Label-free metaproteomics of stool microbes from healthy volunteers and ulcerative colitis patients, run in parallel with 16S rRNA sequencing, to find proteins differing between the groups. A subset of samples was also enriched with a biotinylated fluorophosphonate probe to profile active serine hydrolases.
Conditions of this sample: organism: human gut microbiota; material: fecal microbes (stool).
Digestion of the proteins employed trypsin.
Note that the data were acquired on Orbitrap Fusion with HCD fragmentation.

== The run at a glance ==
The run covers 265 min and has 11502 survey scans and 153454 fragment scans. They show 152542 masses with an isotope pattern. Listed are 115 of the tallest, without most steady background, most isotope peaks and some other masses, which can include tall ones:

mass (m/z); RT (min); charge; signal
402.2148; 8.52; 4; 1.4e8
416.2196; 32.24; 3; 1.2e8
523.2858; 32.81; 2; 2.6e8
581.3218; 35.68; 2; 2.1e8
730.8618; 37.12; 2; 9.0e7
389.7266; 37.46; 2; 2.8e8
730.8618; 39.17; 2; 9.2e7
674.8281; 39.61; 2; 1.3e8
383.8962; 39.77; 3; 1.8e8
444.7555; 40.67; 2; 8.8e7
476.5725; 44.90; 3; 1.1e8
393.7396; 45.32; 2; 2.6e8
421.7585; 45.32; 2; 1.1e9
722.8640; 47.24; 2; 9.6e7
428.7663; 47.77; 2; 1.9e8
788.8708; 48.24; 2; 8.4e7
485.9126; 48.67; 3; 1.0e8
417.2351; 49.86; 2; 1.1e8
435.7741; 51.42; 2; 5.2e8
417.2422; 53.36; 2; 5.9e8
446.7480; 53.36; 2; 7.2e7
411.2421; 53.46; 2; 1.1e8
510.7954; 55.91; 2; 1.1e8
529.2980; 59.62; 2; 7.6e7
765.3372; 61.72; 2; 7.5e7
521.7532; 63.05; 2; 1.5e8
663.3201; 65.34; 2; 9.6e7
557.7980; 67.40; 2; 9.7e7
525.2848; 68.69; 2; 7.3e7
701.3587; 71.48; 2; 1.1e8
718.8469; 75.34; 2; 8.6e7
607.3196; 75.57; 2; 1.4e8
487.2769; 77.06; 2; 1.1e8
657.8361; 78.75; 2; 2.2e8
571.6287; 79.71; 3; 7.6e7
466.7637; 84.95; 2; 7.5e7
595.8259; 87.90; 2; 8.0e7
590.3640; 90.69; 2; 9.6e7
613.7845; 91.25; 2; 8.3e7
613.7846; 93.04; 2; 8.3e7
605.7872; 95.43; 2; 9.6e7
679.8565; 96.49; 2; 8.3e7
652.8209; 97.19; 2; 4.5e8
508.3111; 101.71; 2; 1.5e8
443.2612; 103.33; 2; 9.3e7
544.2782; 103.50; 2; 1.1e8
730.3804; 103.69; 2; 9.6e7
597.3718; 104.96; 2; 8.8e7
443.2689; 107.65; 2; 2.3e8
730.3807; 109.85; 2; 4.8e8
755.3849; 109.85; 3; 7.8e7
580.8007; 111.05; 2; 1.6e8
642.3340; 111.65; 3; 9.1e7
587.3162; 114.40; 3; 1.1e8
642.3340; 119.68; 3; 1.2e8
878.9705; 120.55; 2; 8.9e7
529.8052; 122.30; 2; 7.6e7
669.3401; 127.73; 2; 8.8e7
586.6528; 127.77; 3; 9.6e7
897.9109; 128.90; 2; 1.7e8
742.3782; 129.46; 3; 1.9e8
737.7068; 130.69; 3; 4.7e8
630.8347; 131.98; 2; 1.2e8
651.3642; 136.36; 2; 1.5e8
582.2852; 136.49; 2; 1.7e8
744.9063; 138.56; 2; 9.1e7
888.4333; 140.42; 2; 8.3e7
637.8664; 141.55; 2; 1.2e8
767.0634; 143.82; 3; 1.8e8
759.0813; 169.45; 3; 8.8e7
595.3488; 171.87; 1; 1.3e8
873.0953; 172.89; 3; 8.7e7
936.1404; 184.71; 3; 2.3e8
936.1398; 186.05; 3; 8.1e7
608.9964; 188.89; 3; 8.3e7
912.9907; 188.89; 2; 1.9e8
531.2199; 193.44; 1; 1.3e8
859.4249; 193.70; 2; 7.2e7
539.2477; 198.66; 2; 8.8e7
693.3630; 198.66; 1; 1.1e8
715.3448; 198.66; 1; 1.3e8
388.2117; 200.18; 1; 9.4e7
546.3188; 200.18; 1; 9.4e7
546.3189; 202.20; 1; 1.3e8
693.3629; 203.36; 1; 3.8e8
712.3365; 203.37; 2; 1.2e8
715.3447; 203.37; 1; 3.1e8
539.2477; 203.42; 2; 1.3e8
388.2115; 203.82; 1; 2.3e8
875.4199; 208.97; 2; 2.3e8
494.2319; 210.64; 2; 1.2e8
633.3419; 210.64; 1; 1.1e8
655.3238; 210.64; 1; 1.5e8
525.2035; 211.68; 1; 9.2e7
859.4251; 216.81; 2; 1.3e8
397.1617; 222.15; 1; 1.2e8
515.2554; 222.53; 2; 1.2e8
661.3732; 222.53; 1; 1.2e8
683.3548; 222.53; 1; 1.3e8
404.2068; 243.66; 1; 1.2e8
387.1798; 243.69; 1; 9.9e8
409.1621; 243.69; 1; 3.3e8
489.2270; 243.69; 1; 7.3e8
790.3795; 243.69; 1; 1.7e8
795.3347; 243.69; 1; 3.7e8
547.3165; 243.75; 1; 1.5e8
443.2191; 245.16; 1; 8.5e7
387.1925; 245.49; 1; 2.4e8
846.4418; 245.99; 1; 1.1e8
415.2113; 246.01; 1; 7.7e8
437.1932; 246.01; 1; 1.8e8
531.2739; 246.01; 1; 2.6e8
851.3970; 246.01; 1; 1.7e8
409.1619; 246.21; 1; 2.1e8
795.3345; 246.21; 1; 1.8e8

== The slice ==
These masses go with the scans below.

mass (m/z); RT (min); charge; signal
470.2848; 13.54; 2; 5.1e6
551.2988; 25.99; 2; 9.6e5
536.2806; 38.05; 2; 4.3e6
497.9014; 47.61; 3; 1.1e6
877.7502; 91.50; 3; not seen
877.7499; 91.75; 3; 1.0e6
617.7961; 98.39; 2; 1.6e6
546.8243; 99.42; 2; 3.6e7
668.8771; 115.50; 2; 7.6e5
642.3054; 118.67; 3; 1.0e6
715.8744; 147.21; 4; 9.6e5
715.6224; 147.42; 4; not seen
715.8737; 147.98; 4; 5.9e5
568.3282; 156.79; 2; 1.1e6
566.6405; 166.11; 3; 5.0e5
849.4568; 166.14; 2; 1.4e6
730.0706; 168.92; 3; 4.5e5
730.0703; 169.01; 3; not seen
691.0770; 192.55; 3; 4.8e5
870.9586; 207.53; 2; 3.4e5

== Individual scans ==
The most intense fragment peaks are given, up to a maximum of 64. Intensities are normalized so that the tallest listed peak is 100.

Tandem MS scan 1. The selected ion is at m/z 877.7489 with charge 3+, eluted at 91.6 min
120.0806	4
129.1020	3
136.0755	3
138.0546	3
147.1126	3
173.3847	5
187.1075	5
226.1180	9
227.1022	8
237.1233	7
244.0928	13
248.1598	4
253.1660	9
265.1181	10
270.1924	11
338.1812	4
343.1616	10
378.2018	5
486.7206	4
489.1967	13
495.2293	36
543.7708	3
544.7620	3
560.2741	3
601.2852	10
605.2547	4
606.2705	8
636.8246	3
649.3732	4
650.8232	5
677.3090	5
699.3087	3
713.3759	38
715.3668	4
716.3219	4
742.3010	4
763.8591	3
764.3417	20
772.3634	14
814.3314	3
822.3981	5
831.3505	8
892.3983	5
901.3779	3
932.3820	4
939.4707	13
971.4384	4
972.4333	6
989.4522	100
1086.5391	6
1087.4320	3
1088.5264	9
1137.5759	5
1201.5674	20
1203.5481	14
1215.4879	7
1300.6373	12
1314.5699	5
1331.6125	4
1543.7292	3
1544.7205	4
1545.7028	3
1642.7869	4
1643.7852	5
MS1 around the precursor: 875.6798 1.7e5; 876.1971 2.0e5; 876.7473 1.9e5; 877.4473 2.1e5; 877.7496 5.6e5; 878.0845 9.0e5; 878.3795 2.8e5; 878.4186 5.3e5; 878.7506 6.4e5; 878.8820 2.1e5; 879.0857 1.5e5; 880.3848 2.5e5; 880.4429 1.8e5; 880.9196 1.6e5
Peak annotations: 147.1126 -> y1, 248.1598 -> y2, 606.2705 -> y5, 677.3090 -> y6, 764.3417 -> y7, 892.3983 -> y8, 989.4522 -> y9, 495.2293 -> y9++, 1088.5264 -> y10, 544.7620 -> y10++, 1203.5481 -> y11, 1331.6125 -> y12, 1545.7028 -> y14, 270.1924 -> b2, 713.3759 -> b6, 939.4707 -> b8, 1086.5391 -> b9, 543.7708 -> b9++, 1201.5674 -> b10, 601.2852 -> b10++, 1300.6373 -> b11, 650.8232 -> b11++, 1543.7292 -> b13, 772.3634 -> b13++, 1642.7869 -> b14, 129.1020 -> y1-H2O, 971.4384 -> y9-H2O, 972.4333 -> y9-NH3, 486.7206 -> y9-NH3++, 1314.5699 -> y12-NH3, 253.1660 -> b2-NH3, 649.3732 -> b6-CH4SO, 226.1180 -> internal-QP, 227.1022 -> internal-PE, 244.0928 -> internal-QD, 343.1616 -> internal-DVQ, 489.1967 -> internal-PEFD, 716.3219 -> internal-PEFDVQ, 120.0806 -> F immonium, 1544.7205 -> b13 M+1, 1643.7852 -> b14 M+1
Sequence: IRPM(+15.99)AQPEFDVQDVPQSANDETK, high

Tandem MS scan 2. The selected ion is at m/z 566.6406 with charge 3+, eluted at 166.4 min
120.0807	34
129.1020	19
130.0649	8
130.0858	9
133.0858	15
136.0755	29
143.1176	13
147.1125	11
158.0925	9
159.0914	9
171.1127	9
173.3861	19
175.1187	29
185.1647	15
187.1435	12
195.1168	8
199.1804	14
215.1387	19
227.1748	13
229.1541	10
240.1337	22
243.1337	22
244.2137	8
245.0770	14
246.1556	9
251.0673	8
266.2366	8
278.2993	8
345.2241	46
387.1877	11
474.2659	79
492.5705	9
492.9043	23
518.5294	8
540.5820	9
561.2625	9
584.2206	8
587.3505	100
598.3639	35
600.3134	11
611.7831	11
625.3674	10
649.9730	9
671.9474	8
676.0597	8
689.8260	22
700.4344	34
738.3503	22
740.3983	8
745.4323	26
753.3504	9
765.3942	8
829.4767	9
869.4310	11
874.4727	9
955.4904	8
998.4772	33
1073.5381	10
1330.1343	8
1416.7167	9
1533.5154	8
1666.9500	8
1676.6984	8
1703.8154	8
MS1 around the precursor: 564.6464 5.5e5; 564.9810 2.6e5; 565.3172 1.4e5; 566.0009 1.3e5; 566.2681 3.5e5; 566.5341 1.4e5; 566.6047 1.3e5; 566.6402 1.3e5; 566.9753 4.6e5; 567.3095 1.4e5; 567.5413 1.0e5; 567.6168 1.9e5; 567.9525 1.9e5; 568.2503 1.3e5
Peak annotations: 175.1187 -> y1, 345.2241 -> y3, 474.2659 -> y4, 587.3505 -> y5, 700.4344 -> y6, 829.4767 -> y7, 1073.5381 -> y9, 171.1127 -> b2, 625.3674 -> b7, 740.3983 -> b8, 869.4310 -> b9, 998.4772 -> b10, 158.0925 -> y1-NH3, 143.1176 -> a2
Sequence: IGVAQGVDEEIIEGLR, high

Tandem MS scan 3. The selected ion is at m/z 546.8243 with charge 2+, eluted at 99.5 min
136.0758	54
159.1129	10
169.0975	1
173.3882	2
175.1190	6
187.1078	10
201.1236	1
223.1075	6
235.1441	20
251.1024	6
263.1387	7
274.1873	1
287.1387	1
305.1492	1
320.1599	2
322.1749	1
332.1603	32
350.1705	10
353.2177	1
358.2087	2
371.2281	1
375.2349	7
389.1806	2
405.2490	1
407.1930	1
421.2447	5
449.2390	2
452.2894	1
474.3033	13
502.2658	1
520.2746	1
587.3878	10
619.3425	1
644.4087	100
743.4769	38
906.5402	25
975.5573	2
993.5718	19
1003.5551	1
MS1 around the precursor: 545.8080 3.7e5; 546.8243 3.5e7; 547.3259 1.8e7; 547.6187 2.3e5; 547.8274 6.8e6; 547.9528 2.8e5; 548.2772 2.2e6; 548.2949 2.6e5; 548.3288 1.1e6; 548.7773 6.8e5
Peak annotations: 175.1190 -> y1, 274.1873 -> y2, 375.2349 -> y3, 474.3033 -> y4, 587.3878 -> y5, 644.4087 -> y6, 743.4769 -> y7, 906.5402 -> y8, 993.5718 -> y9, 187.1078 -> b2, 350.1705 -> b3, 449.2390 -> b4, 619.3425 -> b6, 358.2087 -> y3-NH3, 975.5573 -> y9-H2O, 169.0975 -> b2-H2O, 332.1603 -> b3-H2O, 159.1129 -> a2, 322.1749 -> a3, 421.2447 -> a4, 201.1236 -> internal-VT, 223.1075 -> internal-SY-CO, 235.1441 -> internal-YV-CO, 251.1024 -> internal-SY, 263.1387 -> internal-YV, 320.1599 -> internal-YVG, 371.2281 -> internal-GLVT, 407.1930 -> internal-SYVG, 136.0758 -> Y immonium
Sequence: VSYVGLVTVR, high

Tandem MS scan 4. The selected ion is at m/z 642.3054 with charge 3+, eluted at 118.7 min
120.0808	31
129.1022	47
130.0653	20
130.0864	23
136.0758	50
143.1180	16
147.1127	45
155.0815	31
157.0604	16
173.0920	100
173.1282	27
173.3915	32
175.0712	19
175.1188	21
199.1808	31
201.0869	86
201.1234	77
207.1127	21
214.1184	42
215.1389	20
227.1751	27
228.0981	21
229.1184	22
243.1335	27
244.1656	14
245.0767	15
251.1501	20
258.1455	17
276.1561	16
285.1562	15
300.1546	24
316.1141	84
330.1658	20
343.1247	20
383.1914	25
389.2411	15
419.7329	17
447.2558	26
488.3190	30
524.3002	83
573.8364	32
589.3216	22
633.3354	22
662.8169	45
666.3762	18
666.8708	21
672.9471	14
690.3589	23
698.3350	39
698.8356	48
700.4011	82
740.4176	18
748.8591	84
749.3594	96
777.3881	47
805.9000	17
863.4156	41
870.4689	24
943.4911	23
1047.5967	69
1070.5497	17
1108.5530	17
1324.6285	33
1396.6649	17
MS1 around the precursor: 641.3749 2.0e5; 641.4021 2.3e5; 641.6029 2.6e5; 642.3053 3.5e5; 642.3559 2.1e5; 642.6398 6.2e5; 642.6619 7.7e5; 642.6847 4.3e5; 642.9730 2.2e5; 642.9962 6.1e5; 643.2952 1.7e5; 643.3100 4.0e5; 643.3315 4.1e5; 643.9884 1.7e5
Peak annotations: 147.1127 -> y1, 276.1561 -> y2, 389.2411 -> y3, 589.3216 -> y5, 1108.5530 -> y9, 1324.6285 -> y11, 662.8169 -> y11++, 698.3350 -> y12++, 748.8591 -> y13++, 201.0869 -> b2, 316.1141 -> b3, 129.1022 -> y1-H2O, 130.0864 -> y1-NH3, 258.1455 -> y2-H2O, 173.0920 -> a2, 330.1658 -> internal-DIT, 120.0808 -> F immonium, 698.8356 -> y12++ M+1, 749.3594 -> y13++ M+1
Sequence: AEDITASEEDFKAELEK, high

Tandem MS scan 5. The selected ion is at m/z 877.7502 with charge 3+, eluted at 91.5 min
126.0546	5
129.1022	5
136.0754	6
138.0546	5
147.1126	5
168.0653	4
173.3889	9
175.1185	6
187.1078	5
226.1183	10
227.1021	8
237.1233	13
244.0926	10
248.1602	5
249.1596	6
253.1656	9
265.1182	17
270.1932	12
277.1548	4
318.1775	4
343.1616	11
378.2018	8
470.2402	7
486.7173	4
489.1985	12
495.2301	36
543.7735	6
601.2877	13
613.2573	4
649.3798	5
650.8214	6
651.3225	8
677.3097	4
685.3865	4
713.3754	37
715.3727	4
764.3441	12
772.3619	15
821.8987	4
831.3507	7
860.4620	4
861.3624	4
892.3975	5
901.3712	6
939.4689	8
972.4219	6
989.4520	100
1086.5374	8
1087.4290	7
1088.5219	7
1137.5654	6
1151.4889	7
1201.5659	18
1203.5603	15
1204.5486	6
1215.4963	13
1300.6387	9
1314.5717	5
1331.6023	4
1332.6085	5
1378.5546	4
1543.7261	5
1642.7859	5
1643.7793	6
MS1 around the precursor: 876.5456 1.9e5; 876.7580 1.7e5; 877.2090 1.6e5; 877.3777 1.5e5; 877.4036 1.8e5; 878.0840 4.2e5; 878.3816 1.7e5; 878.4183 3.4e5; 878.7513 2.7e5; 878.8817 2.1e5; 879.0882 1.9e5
Same precursor as scan 1 and at about the same time. Shared peaks include that scan's y6, y7, y8, y9, y9++, y10, y11 and y12.
Peak annotations: 147.1126 -> y1, 248.1602 -> y2, 677.3097 -> y6, 764.3441 -> y7, 892.3975 -> y8, 989.4520 -> y9, 495.2301 -> y9++, 1088.5219 -> y10, 1203.5603 -> y11, 1331.6023 -> y12, 270.1932 -> b2, 713.3754 -> b6, 939.4689 -> b8, 470.2402 -> b8++, 1086.5374 -> b9, 543.7735 -> b9++, 1201.5659 -> b10, 601.2877 -> b10++, 1300.6387 -> b11, 650.8214 -> b11++, 1543.7261 -> b13, 772.3619 -> b13++, 1642.7859 -> b14, 821.8987 -> b14++, 129.1022 -> y1-H2O, 972.4219 -> y9-NH3, 486.7173 -> y9-NH3++, 1314.5717 -> y12-NH3, 253.1656 -> b2-NH3, 175.1185 -> b3-H2O++, 649.3798 -> b6-CH4SO, 1137.5654 -> b10-CH4SO, 226.1183 -> internal-QP, 227.1021 -> internal-PE, 244.0926 -> internal-QD, 343.1616 -> internal-DVQ, 489.1985 -> internal-PEFD, 613.2573 -> internal-PQSAND, 651.3225 -> b11++ M+1, 1332.6085 -> y12 M+1, 1643.7793 -> b14 M+1
Sequence: IRPM(+15.99)AQPEFDVQDVPQSANDETK, high

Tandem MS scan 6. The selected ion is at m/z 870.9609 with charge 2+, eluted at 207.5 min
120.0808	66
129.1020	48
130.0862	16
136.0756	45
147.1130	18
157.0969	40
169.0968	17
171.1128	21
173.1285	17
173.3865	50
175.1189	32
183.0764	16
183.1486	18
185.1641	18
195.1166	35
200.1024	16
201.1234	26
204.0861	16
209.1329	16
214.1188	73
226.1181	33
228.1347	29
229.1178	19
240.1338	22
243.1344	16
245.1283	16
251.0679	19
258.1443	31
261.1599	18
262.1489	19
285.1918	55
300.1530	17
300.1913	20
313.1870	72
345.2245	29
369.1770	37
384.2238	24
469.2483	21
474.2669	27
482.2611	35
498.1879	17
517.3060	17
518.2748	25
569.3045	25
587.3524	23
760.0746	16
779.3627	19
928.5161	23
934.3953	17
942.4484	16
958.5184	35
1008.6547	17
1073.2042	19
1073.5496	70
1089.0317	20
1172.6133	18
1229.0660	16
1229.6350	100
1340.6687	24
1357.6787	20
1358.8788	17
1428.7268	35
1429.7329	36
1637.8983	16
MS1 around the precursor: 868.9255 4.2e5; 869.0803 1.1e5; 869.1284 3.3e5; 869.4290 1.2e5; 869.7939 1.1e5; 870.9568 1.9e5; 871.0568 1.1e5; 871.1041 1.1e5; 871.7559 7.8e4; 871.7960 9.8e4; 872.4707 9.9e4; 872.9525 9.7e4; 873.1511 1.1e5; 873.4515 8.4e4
Relative to scan 2, the neutral mass is about 43.01 Da heavier. Recurring here: scan 2's y1, y3, y4, y5 and y9. Shifted by that mass: that scan's b2 to 214.1188.
Peak annotations: 175.1189 -> y1, 345.2245 -> y3, 474.2669 -> y4, 587.3524 -> y5, 958.5184 -> y8, 1073.5496 -> y9, 1172.6133 -> y10, 1229.6350 -> y11, 1428.7268 -> y13, 157.0969 -> b1, 214.1188 -> b2, 313.1870 -> b3, 384.2238 -> b4, 569.3045 -> b6, 1340.6687 -> y12-NH3, 129.1020 -> a1, 285.1918 -> a3, 171.1128 -> internal-VA, 200.1024 -> internal-AQ, 228.1347 -> internal-GVA, 243.1344 -> internal-EI, 300.1530 -> internal-IEG, 1429.7329 -> y13 M+1
Sequence: (+43.01)-IGVAQGVDEEIIEGLR, fairly high

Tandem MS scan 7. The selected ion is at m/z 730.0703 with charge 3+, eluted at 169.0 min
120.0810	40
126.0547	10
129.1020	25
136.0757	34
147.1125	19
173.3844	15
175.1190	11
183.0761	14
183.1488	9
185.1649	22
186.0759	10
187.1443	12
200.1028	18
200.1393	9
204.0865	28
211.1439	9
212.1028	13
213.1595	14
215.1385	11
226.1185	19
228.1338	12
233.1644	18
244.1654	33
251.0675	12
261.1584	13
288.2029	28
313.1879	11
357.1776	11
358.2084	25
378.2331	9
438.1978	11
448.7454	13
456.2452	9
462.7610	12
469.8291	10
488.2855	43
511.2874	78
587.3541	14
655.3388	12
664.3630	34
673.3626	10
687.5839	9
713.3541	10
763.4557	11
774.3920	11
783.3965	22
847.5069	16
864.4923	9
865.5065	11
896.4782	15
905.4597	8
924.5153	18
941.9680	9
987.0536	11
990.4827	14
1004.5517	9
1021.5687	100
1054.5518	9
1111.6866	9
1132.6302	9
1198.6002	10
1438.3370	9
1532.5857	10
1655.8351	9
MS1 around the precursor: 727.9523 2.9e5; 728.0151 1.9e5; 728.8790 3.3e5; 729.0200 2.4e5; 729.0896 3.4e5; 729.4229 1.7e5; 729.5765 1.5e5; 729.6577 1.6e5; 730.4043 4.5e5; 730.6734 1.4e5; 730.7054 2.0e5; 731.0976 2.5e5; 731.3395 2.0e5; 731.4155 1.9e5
Peak annotations: 147.1125 -> y1, 261.1584 -> y2, 358.2084 -> y3, 924.5153 -> y9, 462.7610 -> y9++, 1021.5687 -> y10, 511.2874 -> y10++, 200.1028 -> b2, 313.1879 -> b3, 655.3388 -> b7, 783.3965 -> b8, 896.4782 -> b9, 1054.5518 -> b11, 129.1020 -> y1-H2O, 183.0761 -> b2-NH3, 226.1185 -> internal-PAG, 357.1776 -> internal-LGDA, 438.1978 -> internal-PPAGD
Sequence: AQLGDAVQLASLPPAGDILPNK, high

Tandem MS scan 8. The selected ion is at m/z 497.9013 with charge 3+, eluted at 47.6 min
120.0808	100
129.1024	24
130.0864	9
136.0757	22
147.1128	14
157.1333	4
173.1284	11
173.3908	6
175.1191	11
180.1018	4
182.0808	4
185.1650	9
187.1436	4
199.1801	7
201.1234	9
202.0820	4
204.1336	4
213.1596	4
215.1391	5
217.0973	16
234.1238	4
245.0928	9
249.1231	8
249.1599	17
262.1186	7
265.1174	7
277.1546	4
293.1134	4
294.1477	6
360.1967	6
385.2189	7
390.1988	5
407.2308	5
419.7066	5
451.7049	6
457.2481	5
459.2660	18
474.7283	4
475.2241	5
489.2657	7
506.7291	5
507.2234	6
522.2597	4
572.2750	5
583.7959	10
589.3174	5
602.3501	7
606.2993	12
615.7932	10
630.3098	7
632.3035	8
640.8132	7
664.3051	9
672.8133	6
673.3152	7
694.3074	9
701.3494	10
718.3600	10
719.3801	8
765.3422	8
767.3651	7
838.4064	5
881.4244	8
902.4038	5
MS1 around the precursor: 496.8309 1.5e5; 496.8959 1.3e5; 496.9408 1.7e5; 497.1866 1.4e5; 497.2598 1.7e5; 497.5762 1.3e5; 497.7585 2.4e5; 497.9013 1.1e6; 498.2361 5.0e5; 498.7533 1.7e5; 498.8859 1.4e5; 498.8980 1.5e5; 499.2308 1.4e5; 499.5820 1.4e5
Peak annotations: 147.1128 -> y1, 294.1477 -> y2, 407.2308 -> y3, 522.2597 -> y4, 694.3074 -> y6, 765.3422 -> y7, 902.4038 -> y8, 451.7049 -> y8++, 572.2750 -> y10++, 615.7932 -> y11++, 672.8133 -> y12++, 262.1186 -> b2, 129.1024 -> y1-H2O, 130.0864 -> y1-NH3, 630.3098 -> y6-CH4SO, 701.3494 -> y7-CH4SO, 838.4064 -> y8-CH4SO, 419.7066 -> y8-CH4SO++, 506.7291 -> y9-H2O++, 507.2234 -> y9-NH3++, 583.7959 -> y11-CH4SO++, 640.8132 -> y12-CH4SO++, 664.3051 -> y12-NH3++, 245.0928 -> b2-NH3, 234.1238 -> a2, 120.0808 -> F immonium, 673.3152 -> y12++ M+1
Sequence: FNSLQHAGDDLM(+15.99)K, high

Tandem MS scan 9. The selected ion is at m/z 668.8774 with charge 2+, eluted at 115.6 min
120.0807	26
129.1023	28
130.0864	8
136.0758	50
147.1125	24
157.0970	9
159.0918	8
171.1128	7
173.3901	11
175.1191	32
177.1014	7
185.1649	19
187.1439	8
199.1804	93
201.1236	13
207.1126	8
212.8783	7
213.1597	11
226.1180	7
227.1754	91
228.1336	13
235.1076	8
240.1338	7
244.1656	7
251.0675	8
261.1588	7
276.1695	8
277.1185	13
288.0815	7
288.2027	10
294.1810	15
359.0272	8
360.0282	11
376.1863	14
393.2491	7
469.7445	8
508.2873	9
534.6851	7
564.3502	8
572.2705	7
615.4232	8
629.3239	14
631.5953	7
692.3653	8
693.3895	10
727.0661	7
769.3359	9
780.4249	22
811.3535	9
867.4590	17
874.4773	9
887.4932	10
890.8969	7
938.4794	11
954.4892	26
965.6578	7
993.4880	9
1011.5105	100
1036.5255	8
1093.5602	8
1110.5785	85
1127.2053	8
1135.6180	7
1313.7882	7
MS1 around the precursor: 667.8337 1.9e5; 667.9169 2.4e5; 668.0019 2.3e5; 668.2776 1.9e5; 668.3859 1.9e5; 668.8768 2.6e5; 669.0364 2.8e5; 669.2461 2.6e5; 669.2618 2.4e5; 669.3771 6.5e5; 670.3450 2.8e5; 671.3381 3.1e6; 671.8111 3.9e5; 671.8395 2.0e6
Peak annotations: 175.1191 -> y1, 288.2027 -> y2, 564.3502 -> y4, 693.3895 -> y5, 780.4249 -> y6, 867.4590 -> y7, 954.4892 -> y8, 1011.5105 -> y9, 1110.5785 -> y10, 227.1754 -> b2, 1093.5602 -> y10-NH3, 199.1804 -> a2, 129.1023 -> internal-VG-CO, 157.0970 -> internal-VG, 185.1649 -> internal-LV-CO, 213.1597 -> internal-LV, 136.0758 -> Y immonium
Sequence: LLVGSSSEYILR, high

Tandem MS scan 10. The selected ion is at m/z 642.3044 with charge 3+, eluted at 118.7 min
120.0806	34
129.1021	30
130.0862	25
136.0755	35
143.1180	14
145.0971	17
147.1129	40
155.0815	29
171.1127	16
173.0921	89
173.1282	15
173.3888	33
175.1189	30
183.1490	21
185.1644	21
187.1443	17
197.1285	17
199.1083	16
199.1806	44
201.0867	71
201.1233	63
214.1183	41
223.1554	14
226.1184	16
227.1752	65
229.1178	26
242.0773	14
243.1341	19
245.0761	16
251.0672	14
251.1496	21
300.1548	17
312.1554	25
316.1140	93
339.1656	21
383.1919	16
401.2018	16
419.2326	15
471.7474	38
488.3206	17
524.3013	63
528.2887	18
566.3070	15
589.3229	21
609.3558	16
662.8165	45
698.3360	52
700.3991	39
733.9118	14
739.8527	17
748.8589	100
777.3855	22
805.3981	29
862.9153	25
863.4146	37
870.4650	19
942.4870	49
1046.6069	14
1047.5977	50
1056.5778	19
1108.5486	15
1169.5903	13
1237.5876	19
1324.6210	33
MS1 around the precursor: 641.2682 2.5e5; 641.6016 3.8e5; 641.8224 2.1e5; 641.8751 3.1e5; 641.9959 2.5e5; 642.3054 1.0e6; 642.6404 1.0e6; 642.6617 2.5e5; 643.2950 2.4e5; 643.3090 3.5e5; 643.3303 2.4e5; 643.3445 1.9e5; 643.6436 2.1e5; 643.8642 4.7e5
The same precursor as scan 4 and at about the same time. Shared peaks include scan 4's b3, y1, y5, y9, y11, y11++, y12++ and y13++.
Peak annotations: 147.1129 -> y1, 589.3229 -> y5, 1108.5486 -> y9, 1237.5876 -> y10, 1324.6210 -> y11, 662.8165 -> y11++, 698.3360 -> y12++, 748.8589 -> y13++, 805.3981 -> y14++, 862.9153 -> y15++, 201.0867 -> b2, 316.1140 -> b3, 129.1021 -> y1-H2O, 130.0862 -> y1-NH3, 739.8527 -> y13-H2O++, 173.0921 -> a2, 401.2018 -> internal-DITA, 120.0806 -> F immonium, 863.4146 -> y15++ M+1
Sequence: AEDITASEEDFKAELEK, high

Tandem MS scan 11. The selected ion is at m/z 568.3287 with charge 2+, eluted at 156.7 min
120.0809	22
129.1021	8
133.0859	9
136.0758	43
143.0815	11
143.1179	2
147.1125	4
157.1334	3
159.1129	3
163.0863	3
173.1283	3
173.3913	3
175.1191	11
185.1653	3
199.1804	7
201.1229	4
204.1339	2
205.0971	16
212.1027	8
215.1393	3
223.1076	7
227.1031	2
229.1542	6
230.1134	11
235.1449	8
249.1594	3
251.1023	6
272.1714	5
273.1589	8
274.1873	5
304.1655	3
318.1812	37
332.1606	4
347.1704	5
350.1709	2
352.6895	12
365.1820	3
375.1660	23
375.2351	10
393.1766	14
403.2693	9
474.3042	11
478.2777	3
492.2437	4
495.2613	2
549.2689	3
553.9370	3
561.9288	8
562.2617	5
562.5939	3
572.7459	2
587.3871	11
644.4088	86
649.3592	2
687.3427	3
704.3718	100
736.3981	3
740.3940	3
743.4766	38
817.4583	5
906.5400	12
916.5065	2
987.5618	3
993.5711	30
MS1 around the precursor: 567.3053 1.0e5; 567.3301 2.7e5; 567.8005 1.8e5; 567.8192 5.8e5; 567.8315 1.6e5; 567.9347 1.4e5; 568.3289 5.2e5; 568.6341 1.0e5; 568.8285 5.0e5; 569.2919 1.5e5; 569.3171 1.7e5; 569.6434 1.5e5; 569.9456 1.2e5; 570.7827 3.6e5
Relative to scan 3, this peptide measures about 43.01 Da heavier. Shared peaks include that scan's y2, y3, y4, y5, y6, y7, y8 and y9. Moved by the same mass: scan 3's b2 to 230.1134, b3 to 393.1766, b4 to 492.2437.
Peak annotations: 175.1191 -> y1, 274.1873 -> y2, 375.2351 -> y3, 474.3042 -> y4, 587.3871 -> y5, 644.4088 -> y6, 743.4766 -> y7, 906.5400 -> y8, 993.5711 -> y9, 143.0815 -> b1, 230.1134 -> b2, 393.1766 -> b3, 492.2437 -> b4, 549.2689 -> b5, 212.1027 -> b2-H2O, 375.1660 -> b3-H2O, 365.1820 -> a3, 173.1283 -> internal-VT-CO, 201.1229 -> internal-VT, 223.1076 -> internal-SY-CO, 251.1023 -> internal-SY, 332.1606 -> internal-SYV-H2O, 350.1709 -> internal-SYV, 136.0758 -> Y immonium
Sequence: (+43.01)-VSYVGLVTVR, fairly high

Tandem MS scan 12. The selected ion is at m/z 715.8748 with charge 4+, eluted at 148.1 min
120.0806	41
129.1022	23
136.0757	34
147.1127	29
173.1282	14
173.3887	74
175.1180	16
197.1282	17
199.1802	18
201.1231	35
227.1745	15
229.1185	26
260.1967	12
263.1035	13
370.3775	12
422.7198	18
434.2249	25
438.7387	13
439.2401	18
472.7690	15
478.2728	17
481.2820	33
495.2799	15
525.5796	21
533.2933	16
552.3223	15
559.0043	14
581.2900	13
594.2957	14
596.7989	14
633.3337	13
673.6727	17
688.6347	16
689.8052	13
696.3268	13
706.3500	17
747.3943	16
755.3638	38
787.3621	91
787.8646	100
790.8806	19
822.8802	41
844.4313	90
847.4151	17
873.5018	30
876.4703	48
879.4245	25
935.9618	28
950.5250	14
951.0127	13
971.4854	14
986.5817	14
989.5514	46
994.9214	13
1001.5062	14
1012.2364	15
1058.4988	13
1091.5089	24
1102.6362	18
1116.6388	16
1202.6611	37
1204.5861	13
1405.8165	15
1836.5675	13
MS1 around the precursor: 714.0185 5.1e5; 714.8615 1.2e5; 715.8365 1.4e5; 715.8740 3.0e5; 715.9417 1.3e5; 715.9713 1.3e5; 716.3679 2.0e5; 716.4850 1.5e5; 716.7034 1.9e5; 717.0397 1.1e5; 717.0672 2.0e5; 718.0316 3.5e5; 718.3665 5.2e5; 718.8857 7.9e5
Peak annotations: 147.1127 -> y1, 434.2249 -> y4, 581.2900 -> y5, 696.3268 -> y6, 787.3621 -> y13++, 822.8802 -> y14++, 879.4245 -> y15++, 935.9618 -> y16++, 478.2728 -> b5, 876.4703 -> b10, 438.7387 -> b10++, 989.5514 -> b11, 495.2799 -> b11++, 1102.6362 -> b12, 129.1022 -> y1-H2O, 755.3638 -> y13-CH4SO++, 790.8806 -> y14-CH4SO++, 120.0806 -> F immonium, 136.0757 -> Y immonium, 439.2401 -> b10++ M+1, 787.8646 -> y13++ M+1
Sequence: LGVAHGVANGILLAPVM(+15.99)EYNKDFTGEK as its M+1 isotope, fairly high

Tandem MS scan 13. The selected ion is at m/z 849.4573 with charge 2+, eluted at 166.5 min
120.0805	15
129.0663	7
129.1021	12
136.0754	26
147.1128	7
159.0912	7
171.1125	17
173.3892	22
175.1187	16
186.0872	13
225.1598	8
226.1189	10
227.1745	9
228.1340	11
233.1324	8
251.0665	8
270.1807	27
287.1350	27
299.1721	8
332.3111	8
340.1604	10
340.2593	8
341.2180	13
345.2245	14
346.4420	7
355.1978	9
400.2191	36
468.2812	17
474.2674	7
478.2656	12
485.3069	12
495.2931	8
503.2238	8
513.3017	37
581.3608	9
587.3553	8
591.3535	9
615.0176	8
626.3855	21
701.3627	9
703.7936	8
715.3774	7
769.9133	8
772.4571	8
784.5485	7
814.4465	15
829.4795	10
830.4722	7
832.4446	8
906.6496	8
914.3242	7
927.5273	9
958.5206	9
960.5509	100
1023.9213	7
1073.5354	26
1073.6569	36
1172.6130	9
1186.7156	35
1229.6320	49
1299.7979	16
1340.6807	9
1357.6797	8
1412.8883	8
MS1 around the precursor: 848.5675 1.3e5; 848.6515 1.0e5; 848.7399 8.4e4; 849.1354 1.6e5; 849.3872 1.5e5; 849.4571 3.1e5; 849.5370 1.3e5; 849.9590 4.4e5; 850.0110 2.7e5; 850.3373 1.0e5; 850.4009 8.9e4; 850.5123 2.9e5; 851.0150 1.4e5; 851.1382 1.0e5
The same neutral mass as scan 2, at another charge and at about the same time. Recurring here: that scan's b2, y1, y3, y4, y5, y7 and y9.
Peak annotations: 175.1187 -> y1, 345.2245 -> y3, 474.2674 -> y4, 587.3553 -> y5, 829.4795 -> y7, 958.5206 -> y8, 1073.5354 -> y9, 1172.6130 -> y10, 1229.6320 -> y11, 1357.6797 -> y12, 171.1125 -> b2, 270.1807 -> b3, 341.2180 -> b4, 1340.6807 -> y12-NH3, 228.1340 -> internal-GVA, 299.1721 -> internal-VAQ
Sequence: IGVAQGVDEEIIEGLR, high

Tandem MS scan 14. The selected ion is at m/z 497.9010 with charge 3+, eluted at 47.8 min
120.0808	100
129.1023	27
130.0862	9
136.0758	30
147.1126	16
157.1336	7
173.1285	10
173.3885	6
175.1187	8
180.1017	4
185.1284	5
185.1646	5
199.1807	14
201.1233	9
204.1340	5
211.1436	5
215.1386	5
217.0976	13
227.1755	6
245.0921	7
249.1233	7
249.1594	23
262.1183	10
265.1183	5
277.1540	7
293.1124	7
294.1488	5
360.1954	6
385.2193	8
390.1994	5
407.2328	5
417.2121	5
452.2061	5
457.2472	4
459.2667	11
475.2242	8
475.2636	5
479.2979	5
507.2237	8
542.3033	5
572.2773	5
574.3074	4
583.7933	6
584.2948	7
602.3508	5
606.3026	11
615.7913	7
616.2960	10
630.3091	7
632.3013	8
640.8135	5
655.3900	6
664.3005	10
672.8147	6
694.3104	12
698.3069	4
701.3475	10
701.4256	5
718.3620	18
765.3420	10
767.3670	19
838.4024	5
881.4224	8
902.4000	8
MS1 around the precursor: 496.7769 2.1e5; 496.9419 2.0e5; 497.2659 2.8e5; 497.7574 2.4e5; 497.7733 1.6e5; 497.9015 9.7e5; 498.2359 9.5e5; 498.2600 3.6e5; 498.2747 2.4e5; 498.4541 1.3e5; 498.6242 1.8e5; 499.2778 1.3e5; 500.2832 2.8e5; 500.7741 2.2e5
Same precursor as scan 8 and at about the same time. The peaks in common include scan 8's y2, y3, y6, y7, y8, y10++, y11++ and y12++.
Peak annotations: 147.1126 -> y1, 294.1488 -> y2, 407.2328 -> y3, 694.3104 -> y6, 765.3420 -> y7, 902.4000 -> y8, 572.2773 -> y10++, 615.7913 -> y11++, 672.8147 -> y12++, 262.1183 -> b2, 129.1023 -> y1-H2O, 130.0862 -> y1-NH3, 630.3091 -> y6-CH4SO, 701.3475 -> y7-CH4SO, 838.4024 -> y8-CH4SO, 507.2237 -> y9-NH3++, 583.7933 -> y11-CH4SO++, 640.8135 -> y12-CH4SO++, 245.0921 -> b2-NH3, 120.0808 -> F immonium, 584.2948 -> y11-CH4SO++ M+1, 616.2960 -> y11++ M+1
Sequence: FNSLQHAGDDLM(+15.99)K, high

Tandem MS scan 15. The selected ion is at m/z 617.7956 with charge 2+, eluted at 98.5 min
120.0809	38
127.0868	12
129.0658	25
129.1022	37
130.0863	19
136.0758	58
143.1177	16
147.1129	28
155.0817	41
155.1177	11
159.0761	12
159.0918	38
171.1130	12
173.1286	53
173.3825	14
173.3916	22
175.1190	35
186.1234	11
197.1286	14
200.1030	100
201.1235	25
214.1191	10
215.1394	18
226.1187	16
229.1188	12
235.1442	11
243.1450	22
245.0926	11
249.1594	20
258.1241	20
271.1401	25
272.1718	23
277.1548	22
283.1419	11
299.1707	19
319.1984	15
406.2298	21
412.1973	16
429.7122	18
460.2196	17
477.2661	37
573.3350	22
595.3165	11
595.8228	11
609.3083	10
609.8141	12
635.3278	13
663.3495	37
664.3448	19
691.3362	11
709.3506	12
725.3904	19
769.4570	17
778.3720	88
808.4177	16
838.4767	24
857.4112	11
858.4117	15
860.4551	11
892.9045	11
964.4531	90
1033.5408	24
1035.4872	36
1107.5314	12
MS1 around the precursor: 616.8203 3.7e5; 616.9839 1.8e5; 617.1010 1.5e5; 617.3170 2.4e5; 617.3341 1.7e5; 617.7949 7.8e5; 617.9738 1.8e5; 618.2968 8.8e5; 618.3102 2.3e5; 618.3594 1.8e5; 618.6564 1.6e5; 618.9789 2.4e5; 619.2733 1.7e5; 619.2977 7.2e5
Peak annotations: 147.1129 -> y1, 319.1984 -> y3, 406.2298 -> y4, 477.2661 -> y5, 663.3495 -> y6, 778.3720 -> y7, 964.4531 -> y8, 1035.4872 -> y9, 129.0658 -> b2, 200.1030 -> b3, 271.1401 -> b4, 129.1022 -> y1-H2O, 130.0863 -> y1-NH3, 201.1235 -> y2-NH3, 243.1450 -> a4, 214.1191 -> internal-AAA, 159.0918 -> W immonium
Sequence: GAAAWDWASTAK, high

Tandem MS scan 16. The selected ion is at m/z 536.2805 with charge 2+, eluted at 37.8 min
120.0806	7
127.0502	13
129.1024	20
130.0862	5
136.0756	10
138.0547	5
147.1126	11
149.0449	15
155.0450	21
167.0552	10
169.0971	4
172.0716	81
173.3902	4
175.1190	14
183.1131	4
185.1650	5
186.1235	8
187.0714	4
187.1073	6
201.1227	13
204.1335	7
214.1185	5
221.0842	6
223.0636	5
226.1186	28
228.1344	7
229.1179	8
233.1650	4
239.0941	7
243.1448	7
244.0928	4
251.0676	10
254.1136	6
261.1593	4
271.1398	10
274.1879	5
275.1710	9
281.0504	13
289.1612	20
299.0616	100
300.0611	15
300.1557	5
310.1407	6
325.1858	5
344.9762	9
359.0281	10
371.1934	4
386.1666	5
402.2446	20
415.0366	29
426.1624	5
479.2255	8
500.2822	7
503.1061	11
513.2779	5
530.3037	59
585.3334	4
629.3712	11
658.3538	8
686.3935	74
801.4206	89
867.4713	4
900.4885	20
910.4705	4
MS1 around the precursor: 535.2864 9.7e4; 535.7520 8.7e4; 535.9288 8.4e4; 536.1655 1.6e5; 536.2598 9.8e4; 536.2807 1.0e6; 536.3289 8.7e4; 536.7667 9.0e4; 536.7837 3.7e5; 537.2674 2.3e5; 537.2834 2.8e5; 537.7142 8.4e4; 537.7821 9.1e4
Peak annotations: 175.1190 -> y1, 289.1612 -> y2, 402.2446 -> y3, 530.3037 -> y4, 629.3712 -> y5, 686.3935 -> y6, 801.4206 -> y7, 900.4885 -> y8, 172.0716 -> b2, 271.1398 -> b3, 386.1666 -> b4, 513.2779 -> y4-NH3, 155.0450 -> b2-NH3, 254.1136 -> b3-NH3, 426.1624 -> b5-NH3, 243.1448 -> a3, 186.1235 -> internal-NV-CO, 214.1185 -> internal-NV, 228.1344 -> internal-VQ, 371.1934 -> internal-VDGV
Sequence: GNVDGVQINR, high

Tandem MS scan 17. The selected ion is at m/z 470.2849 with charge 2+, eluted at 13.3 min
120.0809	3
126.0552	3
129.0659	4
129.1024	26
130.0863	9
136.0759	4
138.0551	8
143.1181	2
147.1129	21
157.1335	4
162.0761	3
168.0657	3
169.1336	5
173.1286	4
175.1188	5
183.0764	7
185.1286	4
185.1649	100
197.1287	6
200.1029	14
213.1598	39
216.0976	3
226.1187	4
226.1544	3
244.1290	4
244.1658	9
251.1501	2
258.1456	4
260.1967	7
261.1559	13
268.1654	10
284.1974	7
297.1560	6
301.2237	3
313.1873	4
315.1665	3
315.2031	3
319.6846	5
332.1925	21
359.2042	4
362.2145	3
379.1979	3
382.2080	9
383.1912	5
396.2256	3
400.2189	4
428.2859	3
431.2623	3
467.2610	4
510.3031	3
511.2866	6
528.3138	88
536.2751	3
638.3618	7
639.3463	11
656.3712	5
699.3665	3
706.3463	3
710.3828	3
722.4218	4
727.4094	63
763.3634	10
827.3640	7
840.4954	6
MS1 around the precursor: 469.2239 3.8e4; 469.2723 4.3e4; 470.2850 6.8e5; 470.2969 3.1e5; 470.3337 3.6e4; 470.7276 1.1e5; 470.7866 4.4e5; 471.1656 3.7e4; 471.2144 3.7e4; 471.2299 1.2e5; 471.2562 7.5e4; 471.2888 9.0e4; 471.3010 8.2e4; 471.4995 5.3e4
Peak annotations: 147.1129 -> y1, 261.1559 -> y2, 332.1925 -> y3, 431.2623 -> y4, 528.3138 -> y5, 656.3712 -> y6, 727.4094 -> y7, 840.4954 -> y8, 213.1598 -> b2, 284.1974 -> b3, 129.1024 -> y1-H2O, 130.0863 -> y1-NH3, 244.1290 -> y2-NH3, 315.1665 -> y3-NH3, 511.2866 -> y5-NH3, 639.3463 -> y6-NH3, 710.3828 -> y7-NH3, 185.1649 -> a2, 157.1335 -> internal-IA-CO, 169.1336 -> internal-PV-CO, 185.1286 -> internal-IA, 197.1287 -> internal-PV, 200.1029 -> internal-AQ, 226.1187 -> internal-QP, 268.1654 -> internal-PVA, 297.1560 -> internal-AQP, 313.1873 -> internal-IAQ, 382.2080 -> internal-PVAN, 396.2256 -> internal-AQPV
Sequence: VIAQPVANK, high

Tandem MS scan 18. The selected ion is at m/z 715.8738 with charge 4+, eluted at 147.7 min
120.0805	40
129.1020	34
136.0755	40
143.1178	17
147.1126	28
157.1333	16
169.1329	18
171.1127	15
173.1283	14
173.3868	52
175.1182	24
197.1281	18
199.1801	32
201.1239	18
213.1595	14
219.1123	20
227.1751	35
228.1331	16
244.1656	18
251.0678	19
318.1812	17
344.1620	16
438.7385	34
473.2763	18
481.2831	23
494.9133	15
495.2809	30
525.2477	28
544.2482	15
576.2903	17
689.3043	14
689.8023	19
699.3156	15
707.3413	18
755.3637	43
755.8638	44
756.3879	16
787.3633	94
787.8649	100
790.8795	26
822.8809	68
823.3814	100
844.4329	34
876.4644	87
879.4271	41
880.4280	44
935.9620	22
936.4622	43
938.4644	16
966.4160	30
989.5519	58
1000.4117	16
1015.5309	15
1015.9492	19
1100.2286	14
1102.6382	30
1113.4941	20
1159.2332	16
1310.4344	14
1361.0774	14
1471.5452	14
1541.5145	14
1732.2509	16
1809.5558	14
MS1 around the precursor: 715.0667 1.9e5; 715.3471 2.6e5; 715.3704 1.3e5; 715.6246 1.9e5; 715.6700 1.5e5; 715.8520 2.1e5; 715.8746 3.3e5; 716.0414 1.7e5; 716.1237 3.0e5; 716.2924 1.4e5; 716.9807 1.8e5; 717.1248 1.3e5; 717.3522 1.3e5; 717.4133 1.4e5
Peak annotations: 147.1126 -> y1, 938.4644 -> y8, 689.3043 -> y11++, 787.3633 -> y13++, 525.2477 -> y13+++, 822.8809 -> y14++, 879.4271 -> y15++, 935.9620 -> y16++, 171.1127 -> b2, 876.4644 -> b10, 438.7385 -> b10++, 989.5519 -> b11, 495.2809 -> b11++, 1102.6382 -> b12, 129.1020 -> y1-H2O, 755.3637 -> y13-CH4SO++, 790.8795 -> y14-CH4SO++, 143.1178 -> a2, 228.1331 -> internal-GVA, 344.1620 -> internal-PVM(+15.99), 120.0805 -> F immonium, 136.0755 -> Y immonium, 689.8023 -> y11++ M+1, 755.8638 -> y13-CH4SO++ M+1, 787.8649 -> y13++ M+1, 823.3814 -> y14++ M+1, 936.4622 -> y16++ M+1
Sequence: LGVAHGVANGILLAPVM(+15.99)EYNKDFTGEK as its M+1 isotope, medium; alternatively LGVAHGVANGILLAPVMEYNKDYTGEK as its M+1 isotope, very low
The evidence is split between these peptides.

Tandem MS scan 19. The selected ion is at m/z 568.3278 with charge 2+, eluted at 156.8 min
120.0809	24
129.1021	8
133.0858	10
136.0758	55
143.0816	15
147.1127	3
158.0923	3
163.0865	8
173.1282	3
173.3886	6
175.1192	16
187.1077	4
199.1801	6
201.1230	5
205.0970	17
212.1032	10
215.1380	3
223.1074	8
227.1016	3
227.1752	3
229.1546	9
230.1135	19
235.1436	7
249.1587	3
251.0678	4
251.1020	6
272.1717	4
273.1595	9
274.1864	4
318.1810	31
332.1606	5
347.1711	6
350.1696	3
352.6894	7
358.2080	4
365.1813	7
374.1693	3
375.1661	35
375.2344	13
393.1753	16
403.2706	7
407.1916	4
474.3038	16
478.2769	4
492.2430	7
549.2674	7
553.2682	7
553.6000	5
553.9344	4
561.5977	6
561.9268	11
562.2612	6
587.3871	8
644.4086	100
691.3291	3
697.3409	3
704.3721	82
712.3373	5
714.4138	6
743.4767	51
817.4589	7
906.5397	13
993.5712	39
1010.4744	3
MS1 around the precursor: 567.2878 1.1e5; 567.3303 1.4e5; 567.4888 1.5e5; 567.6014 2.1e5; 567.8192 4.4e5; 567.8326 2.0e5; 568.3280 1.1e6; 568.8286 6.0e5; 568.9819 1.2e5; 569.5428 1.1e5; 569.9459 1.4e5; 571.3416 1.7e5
Same precursor as scan 11 and at about the same time. The peaks in common include that scan's y2, y3, y4, y5, y6, y7, y8 and y9.
Peak annotations: 175.1192 -> y1, 274.1864 -> y2, 375.2344 -> y3, 474.3038 -> y4, 587.3871 -> y5, 644.4086 -> y6, 743.4767 -> y7, 906.5397 -> y8, 993.5712 -> y9, 143.0816 -> b1, 230.1135 -> b2, 393.1753 -> b3, 492.2430 -> b4, 549.2674 -> b5, 158.0923 -> y1-NH3, 358.2080 -> y3-NH3, 212.1032 -> b2-H2O, 375.1661 -> b3-H2O, 365.1813 -> a3, 173.1282 -> internal-VT-CO, 201.1230 -> internal-VT, 223.1074 -> internal-SY-CO, 251.1020 -> internal-SY, 332.1606 -> internal-SYV-H2O, 350.1696 -> internal-SYV, 407.1916 -> internal-SYVG, 136.0758 -> Y immonium
Sequence: (+43.01)-VSYVGLVTVR, fairly high

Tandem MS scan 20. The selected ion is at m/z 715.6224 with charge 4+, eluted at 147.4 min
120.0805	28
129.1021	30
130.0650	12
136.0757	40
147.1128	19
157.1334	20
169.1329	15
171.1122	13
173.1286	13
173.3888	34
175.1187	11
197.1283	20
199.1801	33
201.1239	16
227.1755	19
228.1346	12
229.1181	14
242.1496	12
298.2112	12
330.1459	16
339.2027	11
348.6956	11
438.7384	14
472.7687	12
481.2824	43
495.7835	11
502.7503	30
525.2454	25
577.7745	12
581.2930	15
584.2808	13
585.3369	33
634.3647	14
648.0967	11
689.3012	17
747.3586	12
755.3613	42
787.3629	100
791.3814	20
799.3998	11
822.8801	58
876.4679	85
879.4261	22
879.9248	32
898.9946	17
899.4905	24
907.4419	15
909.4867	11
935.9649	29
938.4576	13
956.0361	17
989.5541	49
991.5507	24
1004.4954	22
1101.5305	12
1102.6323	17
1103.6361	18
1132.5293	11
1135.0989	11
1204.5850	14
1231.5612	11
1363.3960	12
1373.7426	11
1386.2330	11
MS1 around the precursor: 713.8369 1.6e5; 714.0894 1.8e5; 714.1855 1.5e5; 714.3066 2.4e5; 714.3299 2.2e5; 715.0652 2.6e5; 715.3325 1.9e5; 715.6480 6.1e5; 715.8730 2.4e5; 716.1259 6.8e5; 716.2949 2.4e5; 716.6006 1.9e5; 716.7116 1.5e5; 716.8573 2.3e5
Peak annotations: 147.1128 -> y1, 581.2930 -> y5, 938.4576 -> y8, 1101.5305 -> y9, 689.3012 -> y11++, 787.3629 -> y13++, 525.2454 -> y13+++, 822.8801 -> y14++, 879.4261 -> y15++, 935.9649 -> y16++, 171.1122 -> b2, 634.3647 -> b7, 876.4679 -> b10, 438.7384 -> b10++, 989.5541 -> b11, 1102.6323 -> b12, 129.1021 -> y1-H2O, 755.3613 -> y13-CH4SO++, 169.1329 -> internal-PV-CO, 197.1283 -> internal-PV, 199.1801 -> internal-IL-CO, 227.1755 -> internal-IL, 228.1346 -> internal-GVA, 298.2112 -> internal-LLA, 120.0805 -> F immonium, 136.0757 -> Y immonium, 879.9248 -> y15++ M+1, 1103.6361 -> b12 M+1
Sequence: LGVAHGVANGILLAPVM(+15.99)EYNKDFTGEK, low

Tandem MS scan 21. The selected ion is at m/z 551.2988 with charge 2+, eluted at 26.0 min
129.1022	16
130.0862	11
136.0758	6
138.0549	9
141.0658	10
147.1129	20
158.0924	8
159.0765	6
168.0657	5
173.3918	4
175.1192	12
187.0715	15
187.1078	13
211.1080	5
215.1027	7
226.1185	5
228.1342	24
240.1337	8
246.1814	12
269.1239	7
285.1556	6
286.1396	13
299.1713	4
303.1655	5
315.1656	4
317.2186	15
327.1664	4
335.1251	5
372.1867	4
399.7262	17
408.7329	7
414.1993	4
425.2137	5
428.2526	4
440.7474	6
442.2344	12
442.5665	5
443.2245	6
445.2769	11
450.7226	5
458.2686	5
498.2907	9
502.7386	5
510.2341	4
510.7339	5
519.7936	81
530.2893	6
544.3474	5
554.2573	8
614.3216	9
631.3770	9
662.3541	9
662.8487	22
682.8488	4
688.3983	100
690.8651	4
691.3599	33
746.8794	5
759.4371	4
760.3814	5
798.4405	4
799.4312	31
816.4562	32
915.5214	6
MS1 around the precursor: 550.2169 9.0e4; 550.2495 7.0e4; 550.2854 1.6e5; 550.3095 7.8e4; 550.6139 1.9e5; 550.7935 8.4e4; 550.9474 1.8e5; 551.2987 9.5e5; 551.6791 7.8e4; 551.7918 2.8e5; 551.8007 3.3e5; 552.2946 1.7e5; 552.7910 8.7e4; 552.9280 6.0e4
Peak annotations: 147.1129 -> y1, 246.1814 -> y2, 317.2186 -> y3, 445.2769 -> y4, 544.3474 -> y5, 631.3770 -> y6, 688.3983 -> y7, 816.4562 -> y8, 408.7329 -> y8++, 915.5214 -> y9, 458.2686 -> y9++, 187.0715 -> b2, 286.1396 -> b3, 414.1993 -> b4, 129.1022 -> y1-H2O, 130.0862 -> y1-NH3, 428.2526 -> y4-NH3, 798.4405 -> y8-H2O, 799.4312 -> y8-NH3, 399.7262 -> y8-H2O++, 159.0765 -> a2, 187.1078 -> internal-SV, 215.1027 -> internal-DV, 228.1342 -> internal-VQ, 285.1556 -> internal-VQG, 299.1713 -> internal-VQA, 315.1656 -> internal-SVQ, 372.1867 -> internal-VQGS
Sequence: ADVQGSVQAVK, high

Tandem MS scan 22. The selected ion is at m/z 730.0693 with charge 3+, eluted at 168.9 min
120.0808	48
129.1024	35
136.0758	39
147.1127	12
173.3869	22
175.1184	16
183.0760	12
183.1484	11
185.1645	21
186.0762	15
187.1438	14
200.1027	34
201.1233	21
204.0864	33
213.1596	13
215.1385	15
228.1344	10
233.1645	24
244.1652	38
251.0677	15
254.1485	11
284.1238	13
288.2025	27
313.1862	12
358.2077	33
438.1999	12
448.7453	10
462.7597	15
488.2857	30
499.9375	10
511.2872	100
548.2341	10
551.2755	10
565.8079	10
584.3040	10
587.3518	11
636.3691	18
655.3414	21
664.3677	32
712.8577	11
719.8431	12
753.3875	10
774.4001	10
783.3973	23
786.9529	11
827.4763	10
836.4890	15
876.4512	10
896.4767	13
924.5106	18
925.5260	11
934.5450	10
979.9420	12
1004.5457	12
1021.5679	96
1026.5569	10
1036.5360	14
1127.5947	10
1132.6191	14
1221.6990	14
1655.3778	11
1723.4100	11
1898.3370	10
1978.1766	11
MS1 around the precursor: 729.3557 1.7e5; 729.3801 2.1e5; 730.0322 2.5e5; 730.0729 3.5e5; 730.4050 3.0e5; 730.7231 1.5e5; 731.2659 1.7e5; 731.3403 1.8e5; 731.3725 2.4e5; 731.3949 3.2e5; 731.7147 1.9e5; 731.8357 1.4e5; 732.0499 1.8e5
Same precursor as scan 7 and at about the same time. Recurring here: that scan's b8, b9, y1, y3, y9, y9++, y10 and y10++.
Peak annotations: 147.1127 -> y1, 358.2077 -> y3, 924.5106 -> y9, 462.7597 -> y9++, 1021.5679 -> y10, 511.2872 -> y10++, 200.1027 -> b2, 313.1862 -> b3, 655.3414 -> b7, 783.3973 -> b8, 896.4767 -> b9, 129.1024 -> y1-H2O, 1004.5457 -> y10-NH3, 183.0760 -> b2-NH3, 1036.5360 -> b11-H2O, 438.1999 -> internal-PPAGD
Sequence: AQLGDAVQLASLPPAGDILPNK, fairly high

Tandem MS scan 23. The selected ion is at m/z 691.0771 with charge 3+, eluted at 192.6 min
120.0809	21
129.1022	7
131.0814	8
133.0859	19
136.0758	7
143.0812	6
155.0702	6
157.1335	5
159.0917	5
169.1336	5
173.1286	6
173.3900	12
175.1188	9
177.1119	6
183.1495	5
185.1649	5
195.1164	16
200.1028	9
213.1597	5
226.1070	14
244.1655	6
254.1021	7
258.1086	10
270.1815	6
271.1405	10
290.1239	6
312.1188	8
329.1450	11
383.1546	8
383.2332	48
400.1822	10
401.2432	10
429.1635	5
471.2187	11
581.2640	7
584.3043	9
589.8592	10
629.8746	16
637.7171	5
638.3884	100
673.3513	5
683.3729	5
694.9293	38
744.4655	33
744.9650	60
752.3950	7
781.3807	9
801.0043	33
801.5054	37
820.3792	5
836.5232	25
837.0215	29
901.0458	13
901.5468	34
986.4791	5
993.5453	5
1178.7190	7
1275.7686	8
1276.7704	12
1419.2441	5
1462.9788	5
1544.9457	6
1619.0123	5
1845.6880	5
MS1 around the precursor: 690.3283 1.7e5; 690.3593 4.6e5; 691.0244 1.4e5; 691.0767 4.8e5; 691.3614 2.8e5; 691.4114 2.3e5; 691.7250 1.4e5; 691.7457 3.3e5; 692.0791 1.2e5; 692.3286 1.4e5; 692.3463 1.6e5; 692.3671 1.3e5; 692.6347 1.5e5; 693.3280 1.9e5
Peak annotations: 175.1188 -> y1, 1178.7190 -> y10, 589.8592 -> y10++, 1275.7686 -> y11, 638.3884 -> y11++, 694.9293 -> y12++, 744.4655 -> y13++, 801.0043 -> y14++, 836.5232 -> y15++, 901.0458 -> y16++, 143.0812 -> b2, 271.1405 -> b3, 400.1822 -> b4, 471.2187 -> b5, 584.3043 -> b6, 683.3729 -> b7, 629.8746 -> y11-NH3++, 383.1546 -> b4-NH3, 185.1649 -> internal-IV-CO, 200.1028 -> internal-AQ, 213.1597 -> internal-IV, 258.1086 -> internal-QE, 329.1450 -> internal-AQE, 159.0917 -> W immonium, 801.5054 -> y14++ M+1, 837.0215 -> y15++ M+1, 1276.7704 -> y11 M+1
Sequence: AAQEAIVLPPWVALAIRPR, fairly high; alternatively AAQEAIVIPPWVALAIRPR, very low
These differ only by I and L, which have the same mass.

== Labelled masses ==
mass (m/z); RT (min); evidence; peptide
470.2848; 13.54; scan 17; VIAQPVANK
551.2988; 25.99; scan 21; ADVQGSVQAVK
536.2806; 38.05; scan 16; GNVDGVQINR
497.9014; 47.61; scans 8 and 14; FNSLQHAGDDLM(+15.99)K
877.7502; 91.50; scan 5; IRPM(+15.99)AQPEFDVQDVPQSANDETK
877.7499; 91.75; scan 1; IRPM(+15.99)AQPEFDVQDVPQSANDETK
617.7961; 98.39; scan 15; GAAAWDWASTAK
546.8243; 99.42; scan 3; VSYVGLVTVR
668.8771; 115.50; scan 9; LLVGSSSEYILR
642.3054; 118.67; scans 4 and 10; AEDITASEEDFKAELEK
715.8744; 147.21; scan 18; LGVAHGVANGILLAPVM(+15.99)EYNKDFTGEK as its M+1 isotope (uncertain)
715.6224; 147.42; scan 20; LGVAHGVANGILLAPVM(+15.99)EYNKDFTGEK (only a guess)
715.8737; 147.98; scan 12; LGVAHGVANGILLAPVM(+15.99)EYNKDFTGEK as its M+1 isotope
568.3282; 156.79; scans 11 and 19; (+43.01)-VSYVGLVTVR
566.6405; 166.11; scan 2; IGVAQGVDEEIIEGLR
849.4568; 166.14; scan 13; IGVAQGVDEEIIEGLR
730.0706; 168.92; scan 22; AQLGDAVQLASLPPAGDILPNK
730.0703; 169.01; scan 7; AQLGDAVQLASLPPAGDILPNK
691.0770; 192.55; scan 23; AAQEAIVLPPWVALAIRPR
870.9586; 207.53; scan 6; (+43.01)-IGVAQGVDEEIIEGLR